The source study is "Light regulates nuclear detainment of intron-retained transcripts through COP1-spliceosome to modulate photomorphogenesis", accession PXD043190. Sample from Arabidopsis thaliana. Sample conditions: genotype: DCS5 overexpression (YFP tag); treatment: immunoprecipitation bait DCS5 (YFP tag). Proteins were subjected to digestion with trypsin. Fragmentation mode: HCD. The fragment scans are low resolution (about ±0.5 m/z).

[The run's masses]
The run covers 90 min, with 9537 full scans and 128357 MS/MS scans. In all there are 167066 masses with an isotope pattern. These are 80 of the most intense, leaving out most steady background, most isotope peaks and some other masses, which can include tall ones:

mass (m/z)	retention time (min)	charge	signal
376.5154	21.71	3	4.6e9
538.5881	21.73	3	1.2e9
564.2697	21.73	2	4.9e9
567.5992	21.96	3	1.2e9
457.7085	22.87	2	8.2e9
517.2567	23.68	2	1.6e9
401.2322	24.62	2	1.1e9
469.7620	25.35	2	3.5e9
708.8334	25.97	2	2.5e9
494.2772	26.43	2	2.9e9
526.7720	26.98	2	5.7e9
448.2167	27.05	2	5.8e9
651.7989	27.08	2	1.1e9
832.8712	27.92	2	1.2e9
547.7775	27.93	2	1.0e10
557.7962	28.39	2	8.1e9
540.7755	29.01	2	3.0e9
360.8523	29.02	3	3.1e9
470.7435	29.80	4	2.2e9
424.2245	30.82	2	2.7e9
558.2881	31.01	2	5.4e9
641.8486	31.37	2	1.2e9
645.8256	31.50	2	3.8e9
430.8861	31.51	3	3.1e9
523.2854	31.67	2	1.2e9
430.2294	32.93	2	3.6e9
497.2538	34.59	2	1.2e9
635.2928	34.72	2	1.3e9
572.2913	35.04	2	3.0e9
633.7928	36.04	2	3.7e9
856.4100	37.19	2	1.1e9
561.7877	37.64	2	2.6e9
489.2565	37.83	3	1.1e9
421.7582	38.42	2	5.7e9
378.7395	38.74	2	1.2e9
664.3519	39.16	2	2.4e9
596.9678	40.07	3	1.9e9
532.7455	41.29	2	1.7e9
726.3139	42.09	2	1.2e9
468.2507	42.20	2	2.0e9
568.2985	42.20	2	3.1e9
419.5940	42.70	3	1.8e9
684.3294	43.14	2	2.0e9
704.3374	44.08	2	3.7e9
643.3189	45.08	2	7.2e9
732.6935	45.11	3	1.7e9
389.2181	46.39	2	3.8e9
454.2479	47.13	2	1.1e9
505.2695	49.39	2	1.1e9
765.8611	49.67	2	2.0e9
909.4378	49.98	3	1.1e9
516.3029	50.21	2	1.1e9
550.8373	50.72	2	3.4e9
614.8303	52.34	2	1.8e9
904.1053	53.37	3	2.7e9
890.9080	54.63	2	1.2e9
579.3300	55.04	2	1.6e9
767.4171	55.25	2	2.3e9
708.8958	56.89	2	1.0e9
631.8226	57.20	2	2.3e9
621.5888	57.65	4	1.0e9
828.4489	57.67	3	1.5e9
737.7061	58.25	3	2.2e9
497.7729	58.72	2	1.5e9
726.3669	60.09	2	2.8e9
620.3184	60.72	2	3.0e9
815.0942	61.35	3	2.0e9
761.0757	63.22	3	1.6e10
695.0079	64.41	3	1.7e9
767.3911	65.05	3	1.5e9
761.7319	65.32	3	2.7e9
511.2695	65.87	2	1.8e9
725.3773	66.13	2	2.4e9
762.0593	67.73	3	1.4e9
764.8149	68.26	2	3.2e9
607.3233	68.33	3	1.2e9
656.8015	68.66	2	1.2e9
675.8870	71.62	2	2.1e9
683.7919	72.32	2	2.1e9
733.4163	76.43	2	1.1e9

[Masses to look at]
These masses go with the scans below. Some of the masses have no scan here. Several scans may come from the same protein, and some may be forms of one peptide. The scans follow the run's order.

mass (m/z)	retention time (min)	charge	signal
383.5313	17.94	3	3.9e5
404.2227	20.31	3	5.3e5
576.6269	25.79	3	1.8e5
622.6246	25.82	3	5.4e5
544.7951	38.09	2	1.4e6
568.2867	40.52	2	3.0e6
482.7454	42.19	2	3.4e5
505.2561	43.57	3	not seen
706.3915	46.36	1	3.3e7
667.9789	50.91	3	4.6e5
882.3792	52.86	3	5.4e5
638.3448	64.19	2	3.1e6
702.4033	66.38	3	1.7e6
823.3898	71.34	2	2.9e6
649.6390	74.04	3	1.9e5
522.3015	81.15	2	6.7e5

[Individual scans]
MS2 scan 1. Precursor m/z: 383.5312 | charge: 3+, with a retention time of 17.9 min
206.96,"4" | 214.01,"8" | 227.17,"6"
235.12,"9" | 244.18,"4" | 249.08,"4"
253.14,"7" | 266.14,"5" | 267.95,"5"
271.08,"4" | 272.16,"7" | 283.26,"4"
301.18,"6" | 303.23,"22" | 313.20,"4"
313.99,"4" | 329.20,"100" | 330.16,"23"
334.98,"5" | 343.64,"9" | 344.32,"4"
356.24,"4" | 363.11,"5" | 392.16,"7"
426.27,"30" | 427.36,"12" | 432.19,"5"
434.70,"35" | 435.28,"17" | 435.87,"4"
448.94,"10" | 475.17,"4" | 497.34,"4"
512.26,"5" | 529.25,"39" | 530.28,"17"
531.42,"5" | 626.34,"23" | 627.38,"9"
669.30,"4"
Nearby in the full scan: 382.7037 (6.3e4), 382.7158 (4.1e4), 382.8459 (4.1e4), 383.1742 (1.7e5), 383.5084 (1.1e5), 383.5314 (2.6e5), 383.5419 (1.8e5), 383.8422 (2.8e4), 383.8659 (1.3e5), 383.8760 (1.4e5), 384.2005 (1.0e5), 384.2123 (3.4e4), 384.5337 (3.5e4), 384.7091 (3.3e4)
Ions assigned: 303.23 [y2 +QR] | 432.19 [y3 +E] | 529.25 [y4 +P] | 626.34 [y5 +P] | 272.16 [b2 +RD] | 329.20 [b3 +G] | 426.27 [b4 +P] | 214.01 [b4²⁺] | 512.26 [y4-NH3] | 244.18 [a2] | 301.18 [a3] | 427.36 [b4 iso1] | 530.28 [y4 iso1] | 627.38 [y5 iso1]
Suggested sequence: RDGPPPPEQR (very high)

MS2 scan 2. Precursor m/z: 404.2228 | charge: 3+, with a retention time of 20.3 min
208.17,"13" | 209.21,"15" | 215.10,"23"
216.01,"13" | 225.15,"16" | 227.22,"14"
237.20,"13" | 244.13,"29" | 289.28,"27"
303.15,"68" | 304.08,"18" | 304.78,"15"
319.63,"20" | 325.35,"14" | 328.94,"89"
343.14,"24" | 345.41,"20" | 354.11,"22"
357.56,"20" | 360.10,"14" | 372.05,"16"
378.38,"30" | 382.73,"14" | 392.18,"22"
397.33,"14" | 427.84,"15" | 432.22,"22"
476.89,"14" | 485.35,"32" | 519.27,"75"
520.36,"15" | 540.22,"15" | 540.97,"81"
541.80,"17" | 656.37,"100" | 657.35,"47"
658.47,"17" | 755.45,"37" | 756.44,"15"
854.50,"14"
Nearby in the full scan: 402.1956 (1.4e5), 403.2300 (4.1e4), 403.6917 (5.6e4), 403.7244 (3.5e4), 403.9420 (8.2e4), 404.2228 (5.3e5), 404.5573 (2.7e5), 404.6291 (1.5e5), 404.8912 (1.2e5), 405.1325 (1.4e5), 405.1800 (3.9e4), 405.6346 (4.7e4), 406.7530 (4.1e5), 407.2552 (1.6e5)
Ions assigned: 303.15 [y2 +KR] | 432.22 [y3 +E] | 519.27 [y4 +S] | 656.37 [y5 +H] | 328.94 [y5²⁺] | 755.45 [y6 +V] | 378.38 [y6²⁺] | 854.50 [y7 +V] | 427.84 [y7²⁺] | 485.35 [y8²⁺ +D] | 225.15 [b2-NH3] | 520.36 [y4 iso1] | 657.35 [y5 iso1] | 756.44 [y6 iso1]
Suggested sequence: LQDVVHSEKR (very high)

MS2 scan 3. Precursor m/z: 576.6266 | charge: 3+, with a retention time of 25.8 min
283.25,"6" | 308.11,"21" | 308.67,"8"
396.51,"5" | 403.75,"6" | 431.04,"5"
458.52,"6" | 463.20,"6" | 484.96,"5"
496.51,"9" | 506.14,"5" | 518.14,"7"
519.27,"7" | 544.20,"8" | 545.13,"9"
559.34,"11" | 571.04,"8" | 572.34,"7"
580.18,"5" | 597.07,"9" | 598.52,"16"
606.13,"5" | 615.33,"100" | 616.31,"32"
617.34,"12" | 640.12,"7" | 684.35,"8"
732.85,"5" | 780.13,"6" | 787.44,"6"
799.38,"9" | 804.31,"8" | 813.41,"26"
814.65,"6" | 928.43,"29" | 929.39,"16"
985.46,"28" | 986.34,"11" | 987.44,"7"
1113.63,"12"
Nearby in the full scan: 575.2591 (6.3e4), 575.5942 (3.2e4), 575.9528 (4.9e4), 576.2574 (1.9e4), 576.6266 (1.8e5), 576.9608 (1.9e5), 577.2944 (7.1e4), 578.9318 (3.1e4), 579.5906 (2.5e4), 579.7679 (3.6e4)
Ions assigned: 518.14 [y5] | 615.33 [y6 +P] | 308.11 [y6²⁺] | 458.52 [y9²⁺ +DGK] | 684.35 [b6] | 813.41 [b7 +E] | 928.43 [b8 +D] | 985.46 [b9 +G] | 1113.63 [b10 +K] | 597.07 [b11-H2O²⁺] | 799.38 [y15-NH3²⁺ or y15-H2O²⁺] | 616.31 [y6 iso1] | 929.39 [b8 iso1] | 986.34 [b9 iso1]
Suggested sequence: IGRDEIEDGKPSAANR (very high)

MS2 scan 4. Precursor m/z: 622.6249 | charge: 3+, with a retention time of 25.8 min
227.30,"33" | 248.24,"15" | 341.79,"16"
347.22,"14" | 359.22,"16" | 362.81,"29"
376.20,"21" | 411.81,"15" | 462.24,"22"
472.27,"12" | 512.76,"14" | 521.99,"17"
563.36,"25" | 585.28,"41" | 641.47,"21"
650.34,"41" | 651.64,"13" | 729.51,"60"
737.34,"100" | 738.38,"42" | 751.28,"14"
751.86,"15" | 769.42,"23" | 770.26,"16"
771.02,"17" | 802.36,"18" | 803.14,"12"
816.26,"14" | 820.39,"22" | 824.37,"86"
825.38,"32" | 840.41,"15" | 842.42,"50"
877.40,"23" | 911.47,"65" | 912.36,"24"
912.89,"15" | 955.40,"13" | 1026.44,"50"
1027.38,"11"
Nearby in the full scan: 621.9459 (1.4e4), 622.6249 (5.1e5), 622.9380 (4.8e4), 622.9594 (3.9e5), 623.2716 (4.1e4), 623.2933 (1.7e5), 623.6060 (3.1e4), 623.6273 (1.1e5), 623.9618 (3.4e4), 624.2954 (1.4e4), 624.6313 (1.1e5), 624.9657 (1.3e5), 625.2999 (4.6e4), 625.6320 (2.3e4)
Ions assigned: 347.22 [y3 +AEK] | 462.24 [y4 +D] | 563.36 [y5 +T] | 650.34 [y6 +S] | 737.34 [y7 +S] | 824.37 [y8 +S] | 911.47 [y9 +S] | 1026.44 [y10 +D] | 641.47 [y13²⁺ +PSA] | 820.39 [y16²⁺ +KDD] | 227.30 [b2 +LL] | 341.79 [b6²⁺] | 769.42 [b7 +S] | 840.41 [b8 +A] | 955.40 [b9 +D] | 521.99 [b10²⁺ +S] | 512.76 [b10-H2O²⁺] | 585.28 [b5 or y17³⁺] | 738.38 [y7 iso1] | 825.38 [y8 iso1] | 912.36 [y9 iso1] | 1027.38 [y10 iso1]
Suggested sequence: LLKDDPSADSSSSTDAEK (very high)

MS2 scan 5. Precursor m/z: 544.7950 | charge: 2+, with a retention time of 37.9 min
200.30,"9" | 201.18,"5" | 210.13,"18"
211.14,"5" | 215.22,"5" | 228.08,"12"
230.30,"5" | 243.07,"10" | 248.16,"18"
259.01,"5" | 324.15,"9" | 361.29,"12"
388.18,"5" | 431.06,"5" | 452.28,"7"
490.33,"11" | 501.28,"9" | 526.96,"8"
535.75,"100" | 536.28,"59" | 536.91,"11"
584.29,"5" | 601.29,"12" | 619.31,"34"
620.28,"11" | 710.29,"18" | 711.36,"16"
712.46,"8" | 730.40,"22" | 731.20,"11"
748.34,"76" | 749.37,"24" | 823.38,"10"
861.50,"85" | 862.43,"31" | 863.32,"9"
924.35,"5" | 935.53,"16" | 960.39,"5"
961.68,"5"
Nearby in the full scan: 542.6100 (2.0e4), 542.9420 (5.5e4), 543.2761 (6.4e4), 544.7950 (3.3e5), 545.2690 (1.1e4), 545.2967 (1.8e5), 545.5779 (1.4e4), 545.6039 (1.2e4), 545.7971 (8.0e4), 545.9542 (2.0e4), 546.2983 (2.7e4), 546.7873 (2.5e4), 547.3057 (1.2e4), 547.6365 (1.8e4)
Ions assigned: 248.16 [y2 +TK] | 361.29 [y3 +L] | 490.33 [y4 +E] | 619.31 [y5 +E] | 748.34 [y6 +E] | 861.50 [y7 +I] | 960.39 [y8 +V] | 228.08 [b2 +QV] | 601.29 [y5-H2O] | 730.40 [y6-H2O] | 210.13 [b2-H2O] | 324.15 [b3-NH3] | 452.28 [b4-H2O] | 710.29 [b6-H2O] | 823.38 [b7-H2O] | 924.35 [b8-H2O] | 535.75 [precursor-H2O²⁺] | 620.28 [y5 iso1] | 731.20 [y6-H2O iso1] | 749.37 [y6 iso1] | 862.43 [y7 iso1]
Suggested sequence: QVIEEELTK (very high)

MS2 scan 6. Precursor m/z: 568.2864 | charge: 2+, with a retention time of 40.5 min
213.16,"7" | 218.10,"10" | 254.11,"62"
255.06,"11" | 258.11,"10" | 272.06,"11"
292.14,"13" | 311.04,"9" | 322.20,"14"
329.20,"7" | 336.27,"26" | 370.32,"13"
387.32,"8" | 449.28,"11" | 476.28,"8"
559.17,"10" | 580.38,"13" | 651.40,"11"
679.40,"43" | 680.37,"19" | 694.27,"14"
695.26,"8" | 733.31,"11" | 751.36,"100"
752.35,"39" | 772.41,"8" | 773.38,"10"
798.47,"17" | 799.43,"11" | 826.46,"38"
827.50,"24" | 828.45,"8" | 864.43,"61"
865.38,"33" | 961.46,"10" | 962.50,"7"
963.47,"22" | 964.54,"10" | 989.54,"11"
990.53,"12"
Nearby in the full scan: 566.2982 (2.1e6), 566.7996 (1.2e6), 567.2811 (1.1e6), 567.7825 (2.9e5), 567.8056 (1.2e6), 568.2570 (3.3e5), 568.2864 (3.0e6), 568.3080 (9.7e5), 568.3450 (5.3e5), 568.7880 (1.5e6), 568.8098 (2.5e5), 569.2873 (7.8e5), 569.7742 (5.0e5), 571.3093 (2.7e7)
Ions assigned: 218.10 [y2 +AK] | 476.28 [y4 +EE] | 694.27 [y6 +SM] | 751.36 [y7 +G] | 864.43 [y8 +L] | 963.47 [y9 +V] | 272.06 [b3 +ATV] | 989.54 [b10] | 329.20 [y3-H2O] | 733.31 [y7-H2O] | 254.11 [b3-H2O] | 772.41 [b8-NH3] | 961.46 [a10] | 559.17 [precursor-H2O²⁺] | 695.26 [y6 iso1] | 752.35 [y7 iso1] | 865.38 [y8 iso1] | 964.54 [y9 iso1]
Suggested sequence: ATVLGSMEEAK (very high)

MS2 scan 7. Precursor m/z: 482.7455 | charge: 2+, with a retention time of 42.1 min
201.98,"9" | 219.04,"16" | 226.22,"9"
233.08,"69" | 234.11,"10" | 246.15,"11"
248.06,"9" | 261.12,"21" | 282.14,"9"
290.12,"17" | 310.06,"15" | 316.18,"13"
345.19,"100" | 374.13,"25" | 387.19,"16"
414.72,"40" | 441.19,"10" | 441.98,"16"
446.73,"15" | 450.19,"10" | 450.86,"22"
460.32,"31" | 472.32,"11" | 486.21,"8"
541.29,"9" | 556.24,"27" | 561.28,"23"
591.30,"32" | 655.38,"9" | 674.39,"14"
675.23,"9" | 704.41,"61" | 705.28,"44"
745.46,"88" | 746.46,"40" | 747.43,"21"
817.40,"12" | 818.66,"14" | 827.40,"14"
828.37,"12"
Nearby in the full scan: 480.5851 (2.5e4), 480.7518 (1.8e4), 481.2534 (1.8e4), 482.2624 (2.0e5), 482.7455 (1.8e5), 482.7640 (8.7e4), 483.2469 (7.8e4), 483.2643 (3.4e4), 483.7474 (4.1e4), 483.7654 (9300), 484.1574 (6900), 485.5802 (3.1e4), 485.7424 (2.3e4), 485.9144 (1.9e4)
Ions assigned: 248.06 [y2 +TK] | 345.19 [y3 +P] | 460.32 [y4 +D] | 591.30 [y5 +M] | 704.41 [y6 +L] | 817.40 [y7 +L] | 261.12 [b2 +M[Oxidation]L] | 374.13 [b3 +L] | 233.08 [a2]
Suggested sequence: M[Oxidation]LLMDPTK (very high)

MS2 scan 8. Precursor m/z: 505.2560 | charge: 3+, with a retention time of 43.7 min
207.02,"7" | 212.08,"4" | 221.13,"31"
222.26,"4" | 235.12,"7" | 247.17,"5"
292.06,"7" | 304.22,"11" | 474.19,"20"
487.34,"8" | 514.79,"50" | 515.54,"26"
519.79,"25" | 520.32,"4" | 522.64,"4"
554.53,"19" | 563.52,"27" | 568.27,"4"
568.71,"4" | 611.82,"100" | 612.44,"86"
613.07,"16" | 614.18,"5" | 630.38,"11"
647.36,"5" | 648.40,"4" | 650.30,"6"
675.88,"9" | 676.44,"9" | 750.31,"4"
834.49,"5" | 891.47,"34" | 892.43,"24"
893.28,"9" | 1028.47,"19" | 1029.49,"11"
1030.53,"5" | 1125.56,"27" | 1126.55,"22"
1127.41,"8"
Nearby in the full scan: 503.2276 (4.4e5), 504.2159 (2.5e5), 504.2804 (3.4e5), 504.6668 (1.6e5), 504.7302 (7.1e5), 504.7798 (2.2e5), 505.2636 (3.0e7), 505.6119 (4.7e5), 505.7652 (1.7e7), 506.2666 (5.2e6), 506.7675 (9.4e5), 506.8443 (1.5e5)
Ions assigned: 304.22 [y2 +ER] | 474.19 [y4 +GL] | 630.38 [y6 +GV] | 834.49 [y8 +GF] | 891.47 [y9 +G] | 1028.47 [y10 +H] | 514.79 [y10²⁺] | 1125.56 [y11 +P] | 563.52 [y11²⁺] | 611.82 [y12²⁺ +P] | 647.36 [y13²⁺ +A] | 675.88 [y14²⁺ +G] | 221.13 [b2 +YG] | 292.06 [b3 +A] | 554.53 [y11-H2O²⁺] | 892.43 [y9 iso1] | 1029.49 [y10 iso1] | 1126.55 [y11 iso1]
Suggested sequence: YGAPPHGGFGVGLER (very high)

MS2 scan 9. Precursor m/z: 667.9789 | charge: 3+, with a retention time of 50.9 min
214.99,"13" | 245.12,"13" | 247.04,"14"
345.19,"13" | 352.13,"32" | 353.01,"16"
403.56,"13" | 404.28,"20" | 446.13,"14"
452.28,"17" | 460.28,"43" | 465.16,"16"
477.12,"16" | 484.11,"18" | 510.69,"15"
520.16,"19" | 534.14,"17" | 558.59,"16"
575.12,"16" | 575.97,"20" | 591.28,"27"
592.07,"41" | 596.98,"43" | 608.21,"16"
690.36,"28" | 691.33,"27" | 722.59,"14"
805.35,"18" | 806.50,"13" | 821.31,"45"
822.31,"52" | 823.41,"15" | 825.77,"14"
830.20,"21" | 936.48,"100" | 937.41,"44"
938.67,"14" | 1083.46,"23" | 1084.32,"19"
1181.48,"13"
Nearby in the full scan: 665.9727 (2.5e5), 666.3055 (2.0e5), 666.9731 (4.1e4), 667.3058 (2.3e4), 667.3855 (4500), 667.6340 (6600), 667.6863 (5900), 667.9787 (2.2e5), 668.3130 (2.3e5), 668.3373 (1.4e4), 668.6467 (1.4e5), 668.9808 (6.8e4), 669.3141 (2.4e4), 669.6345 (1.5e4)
Ions assigned: 345.19 [y3 +VVK] | 460.28 [y4 +D] | 690.36 [y6 +DD] | 821.31 [y7 +M] | 936.48 [y8 +D] | 1083.46 [y9 +F] | 825.77 [y14²⁺] | 596.98 [y15³⁺ +H] | 214.99 [b2 +VD] | 352.13 [b3 +H] | 465.16 [b4 +L] | 822.31 [b7 +KDN] | 1181.48 [b10 +PFD] | 805.35 [b7-NH3] | 823.41 [b7 iso1] | 937.41 [y8 iso1] | 1084.32 [y9 iso1]
Suggested sequence: VDHLKDNPFDMDDDVVK (very high)

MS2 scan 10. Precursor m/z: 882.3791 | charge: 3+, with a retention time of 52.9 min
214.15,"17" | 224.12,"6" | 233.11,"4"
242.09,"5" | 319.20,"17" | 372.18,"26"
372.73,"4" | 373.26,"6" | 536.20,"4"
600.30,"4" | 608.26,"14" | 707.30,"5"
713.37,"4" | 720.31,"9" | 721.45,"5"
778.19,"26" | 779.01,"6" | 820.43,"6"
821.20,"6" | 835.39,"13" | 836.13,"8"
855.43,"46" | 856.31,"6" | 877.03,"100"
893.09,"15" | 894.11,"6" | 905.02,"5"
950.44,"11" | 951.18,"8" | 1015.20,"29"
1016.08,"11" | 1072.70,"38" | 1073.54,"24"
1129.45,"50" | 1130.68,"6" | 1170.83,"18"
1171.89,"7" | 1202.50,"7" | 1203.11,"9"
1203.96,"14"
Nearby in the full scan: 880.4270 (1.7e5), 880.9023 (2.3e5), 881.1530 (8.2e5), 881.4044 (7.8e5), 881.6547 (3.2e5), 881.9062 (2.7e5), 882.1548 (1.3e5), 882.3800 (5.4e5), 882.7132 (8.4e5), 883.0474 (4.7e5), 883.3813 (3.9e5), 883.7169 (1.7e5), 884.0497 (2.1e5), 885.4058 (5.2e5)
Ions assigned: 319.20 [y3 +GSR] | 608.26 [y6 +SSD] | 707.30 [y7 +V] | 820.43 [y8 +L] | 720.31 [y14²⁺] | 778.19 [y15²⁺ +D] | 835.39 [y16²⁺ +D] | 893.09 [y17²⁺ +D] | 950.44 [y18²⁺ +D] | 1015.20 [y19²⁺ +E] | 1072.70 [y20²⁺ +D] | 1129.45 [y21²⁺ +L] | 1202.50 [y22²⁺ +M[Oxidation]] | 242.09 [b2 +QL] | 855.43 [b15²⁺] | 224.12 [b2-H2O] | 372.18 [b3-NH3] | 600.30 [b5-NH3] | 214.15 [a2]
Suggested sequence: QLM[Oxidation]LDEDDDDRFGGSDLVSSDGSR (very high)

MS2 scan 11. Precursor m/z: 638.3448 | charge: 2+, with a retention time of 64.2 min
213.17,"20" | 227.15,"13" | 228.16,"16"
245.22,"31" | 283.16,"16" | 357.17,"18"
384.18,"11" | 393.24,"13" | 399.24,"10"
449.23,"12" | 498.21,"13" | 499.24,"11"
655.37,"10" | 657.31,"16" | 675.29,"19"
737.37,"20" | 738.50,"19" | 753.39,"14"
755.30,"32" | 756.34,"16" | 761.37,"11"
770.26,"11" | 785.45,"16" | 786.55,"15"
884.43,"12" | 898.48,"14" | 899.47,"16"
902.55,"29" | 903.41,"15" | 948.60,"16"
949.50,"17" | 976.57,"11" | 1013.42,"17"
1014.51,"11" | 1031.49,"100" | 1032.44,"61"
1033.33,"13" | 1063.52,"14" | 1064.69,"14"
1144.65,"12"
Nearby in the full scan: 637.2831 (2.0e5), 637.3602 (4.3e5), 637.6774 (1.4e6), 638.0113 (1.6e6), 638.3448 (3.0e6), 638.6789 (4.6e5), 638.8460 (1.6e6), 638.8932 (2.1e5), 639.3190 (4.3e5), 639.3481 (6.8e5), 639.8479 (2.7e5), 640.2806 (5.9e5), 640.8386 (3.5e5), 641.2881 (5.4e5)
Ions assigned: 245.22 [y2 +IL] | 228.16 [b2 +KV] | 357.17 [b3 +E] | 755.30 [b7] | 902.55 [b8 +F] | 1031.49 [b9 +E] | 1144.65 [b10 +I] | 227.15 [y2-H2O] | 737.37 [b7-H2O] | 884.43 [b8-H2O] | 1013.42 [b9-H2O] | 756.34 [b7 iso1] | 903.41 [b8 iso1] | 1032.44 [b9 iso1]
Suggested sequence: KVEPEATFEIL (very high)

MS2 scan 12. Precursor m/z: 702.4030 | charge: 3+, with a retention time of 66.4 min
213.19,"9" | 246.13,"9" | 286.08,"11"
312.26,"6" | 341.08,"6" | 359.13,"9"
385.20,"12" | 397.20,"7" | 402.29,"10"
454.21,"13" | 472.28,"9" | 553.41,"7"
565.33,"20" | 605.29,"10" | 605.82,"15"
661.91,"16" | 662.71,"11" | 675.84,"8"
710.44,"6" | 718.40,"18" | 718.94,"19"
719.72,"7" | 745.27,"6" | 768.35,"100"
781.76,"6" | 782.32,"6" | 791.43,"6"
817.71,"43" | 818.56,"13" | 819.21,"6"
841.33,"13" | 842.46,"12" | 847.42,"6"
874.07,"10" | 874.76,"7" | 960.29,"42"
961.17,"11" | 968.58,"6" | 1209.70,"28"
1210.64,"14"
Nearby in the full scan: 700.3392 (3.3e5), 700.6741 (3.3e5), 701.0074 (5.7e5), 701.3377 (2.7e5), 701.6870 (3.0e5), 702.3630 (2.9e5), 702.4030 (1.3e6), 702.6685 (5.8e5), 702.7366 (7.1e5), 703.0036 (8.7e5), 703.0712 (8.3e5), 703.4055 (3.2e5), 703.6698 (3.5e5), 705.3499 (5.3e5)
Ions assigned: 246.13 [y2 +VK] | 402.29 [y4 +GV] | 1209.70 [y12] | 605.82 [y12²⁺] | 718.40 [y14²⁺ +IL] | 768.35 [y15²⁺ +V] | 817.71 [y16²⁺ +V] | 874.07 [y17²⁺ +L] | 960.29 [y19²⁺ +GD] | 359.13 [b4] | 472.28 [b5 +L] | 385.20 [y4-NH3] | 341.08 [b4-H2O] | 454.21 [b5-H2O] | 553.41 [b6-H2O] | 1210.64 [y12 iso1]
Suggested sequence: SVGDLVVILPGDRVPADGVVK (very high)

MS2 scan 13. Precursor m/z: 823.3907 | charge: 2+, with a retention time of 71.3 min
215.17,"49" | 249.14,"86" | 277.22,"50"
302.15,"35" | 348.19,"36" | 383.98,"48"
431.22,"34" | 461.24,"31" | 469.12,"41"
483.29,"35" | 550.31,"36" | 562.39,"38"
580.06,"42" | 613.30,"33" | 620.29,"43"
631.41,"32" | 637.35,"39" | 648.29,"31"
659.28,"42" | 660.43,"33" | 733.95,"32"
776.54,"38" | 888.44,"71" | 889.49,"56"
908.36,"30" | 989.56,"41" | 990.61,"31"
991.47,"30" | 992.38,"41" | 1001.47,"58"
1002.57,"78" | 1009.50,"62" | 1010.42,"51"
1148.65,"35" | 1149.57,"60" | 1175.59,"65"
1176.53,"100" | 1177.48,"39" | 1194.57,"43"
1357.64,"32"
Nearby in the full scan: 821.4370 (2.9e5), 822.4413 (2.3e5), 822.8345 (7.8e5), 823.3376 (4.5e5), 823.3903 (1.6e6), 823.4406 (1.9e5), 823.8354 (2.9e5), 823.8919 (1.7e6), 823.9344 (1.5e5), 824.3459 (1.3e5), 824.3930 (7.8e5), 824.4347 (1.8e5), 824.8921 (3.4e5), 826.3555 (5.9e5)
Ions assigned: 637.35 [y6] | 277.22 [b2 +YL] | 431.22 [b4 +GP] | 908.36 [b8] | 1009.50 [b9 +T] | 1175.59 [b11-H2O] | 249.14 [a2] | 1010.42 [b9 iso1]
Suggested sequence: YLGPFSENTPSYLTG (high)

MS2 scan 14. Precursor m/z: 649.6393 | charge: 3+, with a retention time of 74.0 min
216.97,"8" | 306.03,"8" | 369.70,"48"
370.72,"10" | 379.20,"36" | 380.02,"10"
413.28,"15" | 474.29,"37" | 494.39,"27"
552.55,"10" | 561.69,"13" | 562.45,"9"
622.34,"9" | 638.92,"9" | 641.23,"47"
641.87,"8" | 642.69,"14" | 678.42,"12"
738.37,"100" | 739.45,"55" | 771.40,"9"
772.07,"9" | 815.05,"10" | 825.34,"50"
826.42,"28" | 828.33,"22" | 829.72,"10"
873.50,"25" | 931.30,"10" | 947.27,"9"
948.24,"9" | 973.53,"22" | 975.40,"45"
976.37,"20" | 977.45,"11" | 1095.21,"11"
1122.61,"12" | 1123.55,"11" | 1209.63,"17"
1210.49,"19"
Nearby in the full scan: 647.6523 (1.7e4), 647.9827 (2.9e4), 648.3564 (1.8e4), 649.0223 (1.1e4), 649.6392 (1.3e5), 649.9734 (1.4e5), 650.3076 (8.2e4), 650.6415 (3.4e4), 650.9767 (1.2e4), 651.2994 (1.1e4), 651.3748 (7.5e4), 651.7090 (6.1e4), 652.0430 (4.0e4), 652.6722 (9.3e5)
Ions assigned: 379.20 [y3 +GFR] | 494.39 [y4 +D] | 641.23 [y5 +F] | 738.37 [y6 +P] | 369.70 [y6²⁺] | 825.34 [y7 +S] | 413.28 [y7²⁺] | 772.07 [y13²⁺] | 771.40 [b7] | 828.33 [b8 +G] | 975.40 [b9 +F] | 1122.61 [b10 +F] | 561.69 [b10²⁺] | 1209.63 [b11 +S] | 380.02 [y3 iso1] | 739.45 [y6 iso1] | 826.42 [y7 iso1] | 976.37 [b9 iso1]
Suggested sequence: SDDSRPLGFFSPFDGFR (very high)

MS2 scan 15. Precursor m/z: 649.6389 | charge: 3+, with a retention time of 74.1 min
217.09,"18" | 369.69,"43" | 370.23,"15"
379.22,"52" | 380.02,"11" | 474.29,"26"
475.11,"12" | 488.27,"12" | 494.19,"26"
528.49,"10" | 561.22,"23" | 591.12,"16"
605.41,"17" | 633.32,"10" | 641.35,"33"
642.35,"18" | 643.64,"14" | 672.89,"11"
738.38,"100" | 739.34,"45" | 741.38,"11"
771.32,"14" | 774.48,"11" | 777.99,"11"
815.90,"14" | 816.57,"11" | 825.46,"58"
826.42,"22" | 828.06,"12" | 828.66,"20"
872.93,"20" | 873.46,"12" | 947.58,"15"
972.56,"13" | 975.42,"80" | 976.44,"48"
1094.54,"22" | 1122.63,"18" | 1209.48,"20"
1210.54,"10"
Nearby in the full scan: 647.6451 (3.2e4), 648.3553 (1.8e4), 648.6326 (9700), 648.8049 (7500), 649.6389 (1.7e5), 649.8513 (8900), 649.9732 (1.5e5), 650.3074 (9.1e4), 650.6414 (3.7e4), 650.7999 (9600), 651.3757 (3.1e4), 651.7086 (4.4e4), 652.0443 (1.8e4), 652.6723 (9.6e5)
Same precursor as scan 14 and at about the same time. Recurring here: scan 14's b10, b11, y3, y4, y5, y6, y6²⁺ and y7.
Ions assigned: 379.22 [y3 +GFR] | 494.19 [y4 +D] | 641.35 [y5 +F] | 738.38 [y6 +P] | 369.69 [y6²⁺] | 825.46 [y7 +S] | 972.56 [y8 +F] | 815.90 [y14²⁺] | 872.93 [y15²⁺ +D] | 561.22 [b5] | 771.32 [b7 +PL] | 975.42 [b9 +GF] | 488.27 [b9²⁺] | 1122.63 [b10 +F] | 1209.48 [b11 +S] | 605.41 [b11²⁺] | 643.64 [precursor-H2O³⁺] | 380.02 [y3 iso1] | 642.35 [y5 iso1] | 739.34 [y6 iso1] | 826.42 [y7 iso1] | 976.44 [b9 iso1] | 1210.54 [b11 iso1]
Suggested sequence: SDDSRPLGFFSPFDGFR (very high)

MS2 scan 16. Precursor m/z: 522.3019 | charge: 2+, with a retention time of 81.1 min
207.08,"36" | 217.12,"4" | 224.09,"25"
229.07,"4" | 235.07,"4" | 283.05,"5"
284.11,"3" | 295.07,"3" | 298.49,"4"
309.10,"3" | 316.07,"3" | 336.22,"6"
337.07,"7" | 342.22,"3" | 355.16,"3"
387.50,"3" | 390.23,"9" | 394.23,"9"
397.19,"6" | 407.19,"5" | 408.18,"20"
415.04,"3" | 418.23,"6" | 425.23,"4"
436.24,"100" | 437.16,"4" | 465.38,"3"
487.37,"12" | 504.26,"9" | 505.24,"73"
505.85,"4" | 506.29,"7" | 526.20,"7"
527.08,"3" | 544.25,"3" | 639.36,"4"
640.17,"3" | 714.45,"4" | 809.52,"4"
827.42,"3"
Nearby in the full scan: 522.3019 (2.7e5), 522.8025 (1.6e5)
Ions assigned: 316.07 [b3 +ESV] | 544.25 [b5 +VE] | 397.19 [b4-H2O] | 526.20 [b5-H2O] | 639.36 [b6-H2O] | 527.08 [b5-H2O iso1]
Suggested sequence: ESVVELIGVV (moderate)

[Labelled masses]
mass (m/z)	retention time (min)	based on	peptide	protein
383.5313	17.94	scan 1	RDGPPPPEQR	MORF9
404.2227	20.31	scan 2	LQDVVHSEKR	CDKA-1
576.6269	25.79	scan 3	IGRDEIEDGKPSAANR	UPL3
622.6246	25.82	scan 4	LLKDDPSADSSSSTDAEK	LON1
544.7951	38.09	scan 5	QVIEEELTK	LON1
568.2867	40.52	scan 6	ATVLGSMEEAK	MORF9
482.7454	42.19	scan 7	M[Oxidation]LLMDPTK	CDKA-1
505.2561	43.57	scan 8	YGAPPHGGFGVGLER	At4g26870
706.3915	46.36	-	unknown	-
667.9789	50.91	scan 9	VDHLKDNPFDMDDDVVK	LON1
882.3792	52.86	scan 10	QLM[Oxidation]LDEDDDDRFGGSDLVSSDGSR	UPL3
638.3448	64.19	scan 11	KVEPEATFEIL	RPN2B
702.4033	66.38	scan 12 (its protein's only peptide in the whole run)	SVGDLVVILPGDRVPADGVVK	PAA1 (rests on one peptide)
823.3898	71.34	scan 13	YLGPFSENTPSYLTG	LHCB2.4 (or a close relative)
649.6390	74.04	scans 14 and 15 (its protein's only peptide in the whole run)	SDDSRPLGFFSPFDGFR	TFCB (rests on one peptide)
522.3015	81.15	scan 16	ESVVELIGVV (uncertain)	At4g26870, if the peptide is right

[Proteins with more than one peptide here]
- Scans 1 and 6: 2 peptides of Multiple organellar RNA editing factor 9, chloroplastic (MORF9, Q9LPZ1). These scans cover residues 116-126 and 211-220 of its 232 residues.
- Scans 2 and 7: 2 peptides of Cyclin-dependent kinase A-1 (CDKA-1, P24100). These scans cover residues 66-75 and 267-274 of its 294 residues.
- Scans 3 and 10: 2 peptides of E3 ubiquitin-protein ligase UPL3 (UPL3, Q6WWW4). These scans cover residues 1239-1262 and 1544-1559 of its 1888 residues.
- Scans 4, 5 and 9: 3 peptides of Lon protease homolog 1, mitochondrial (LON1, P93655). These scans cover residues 144-161, 215-231 and 377-385 of its 940 residues.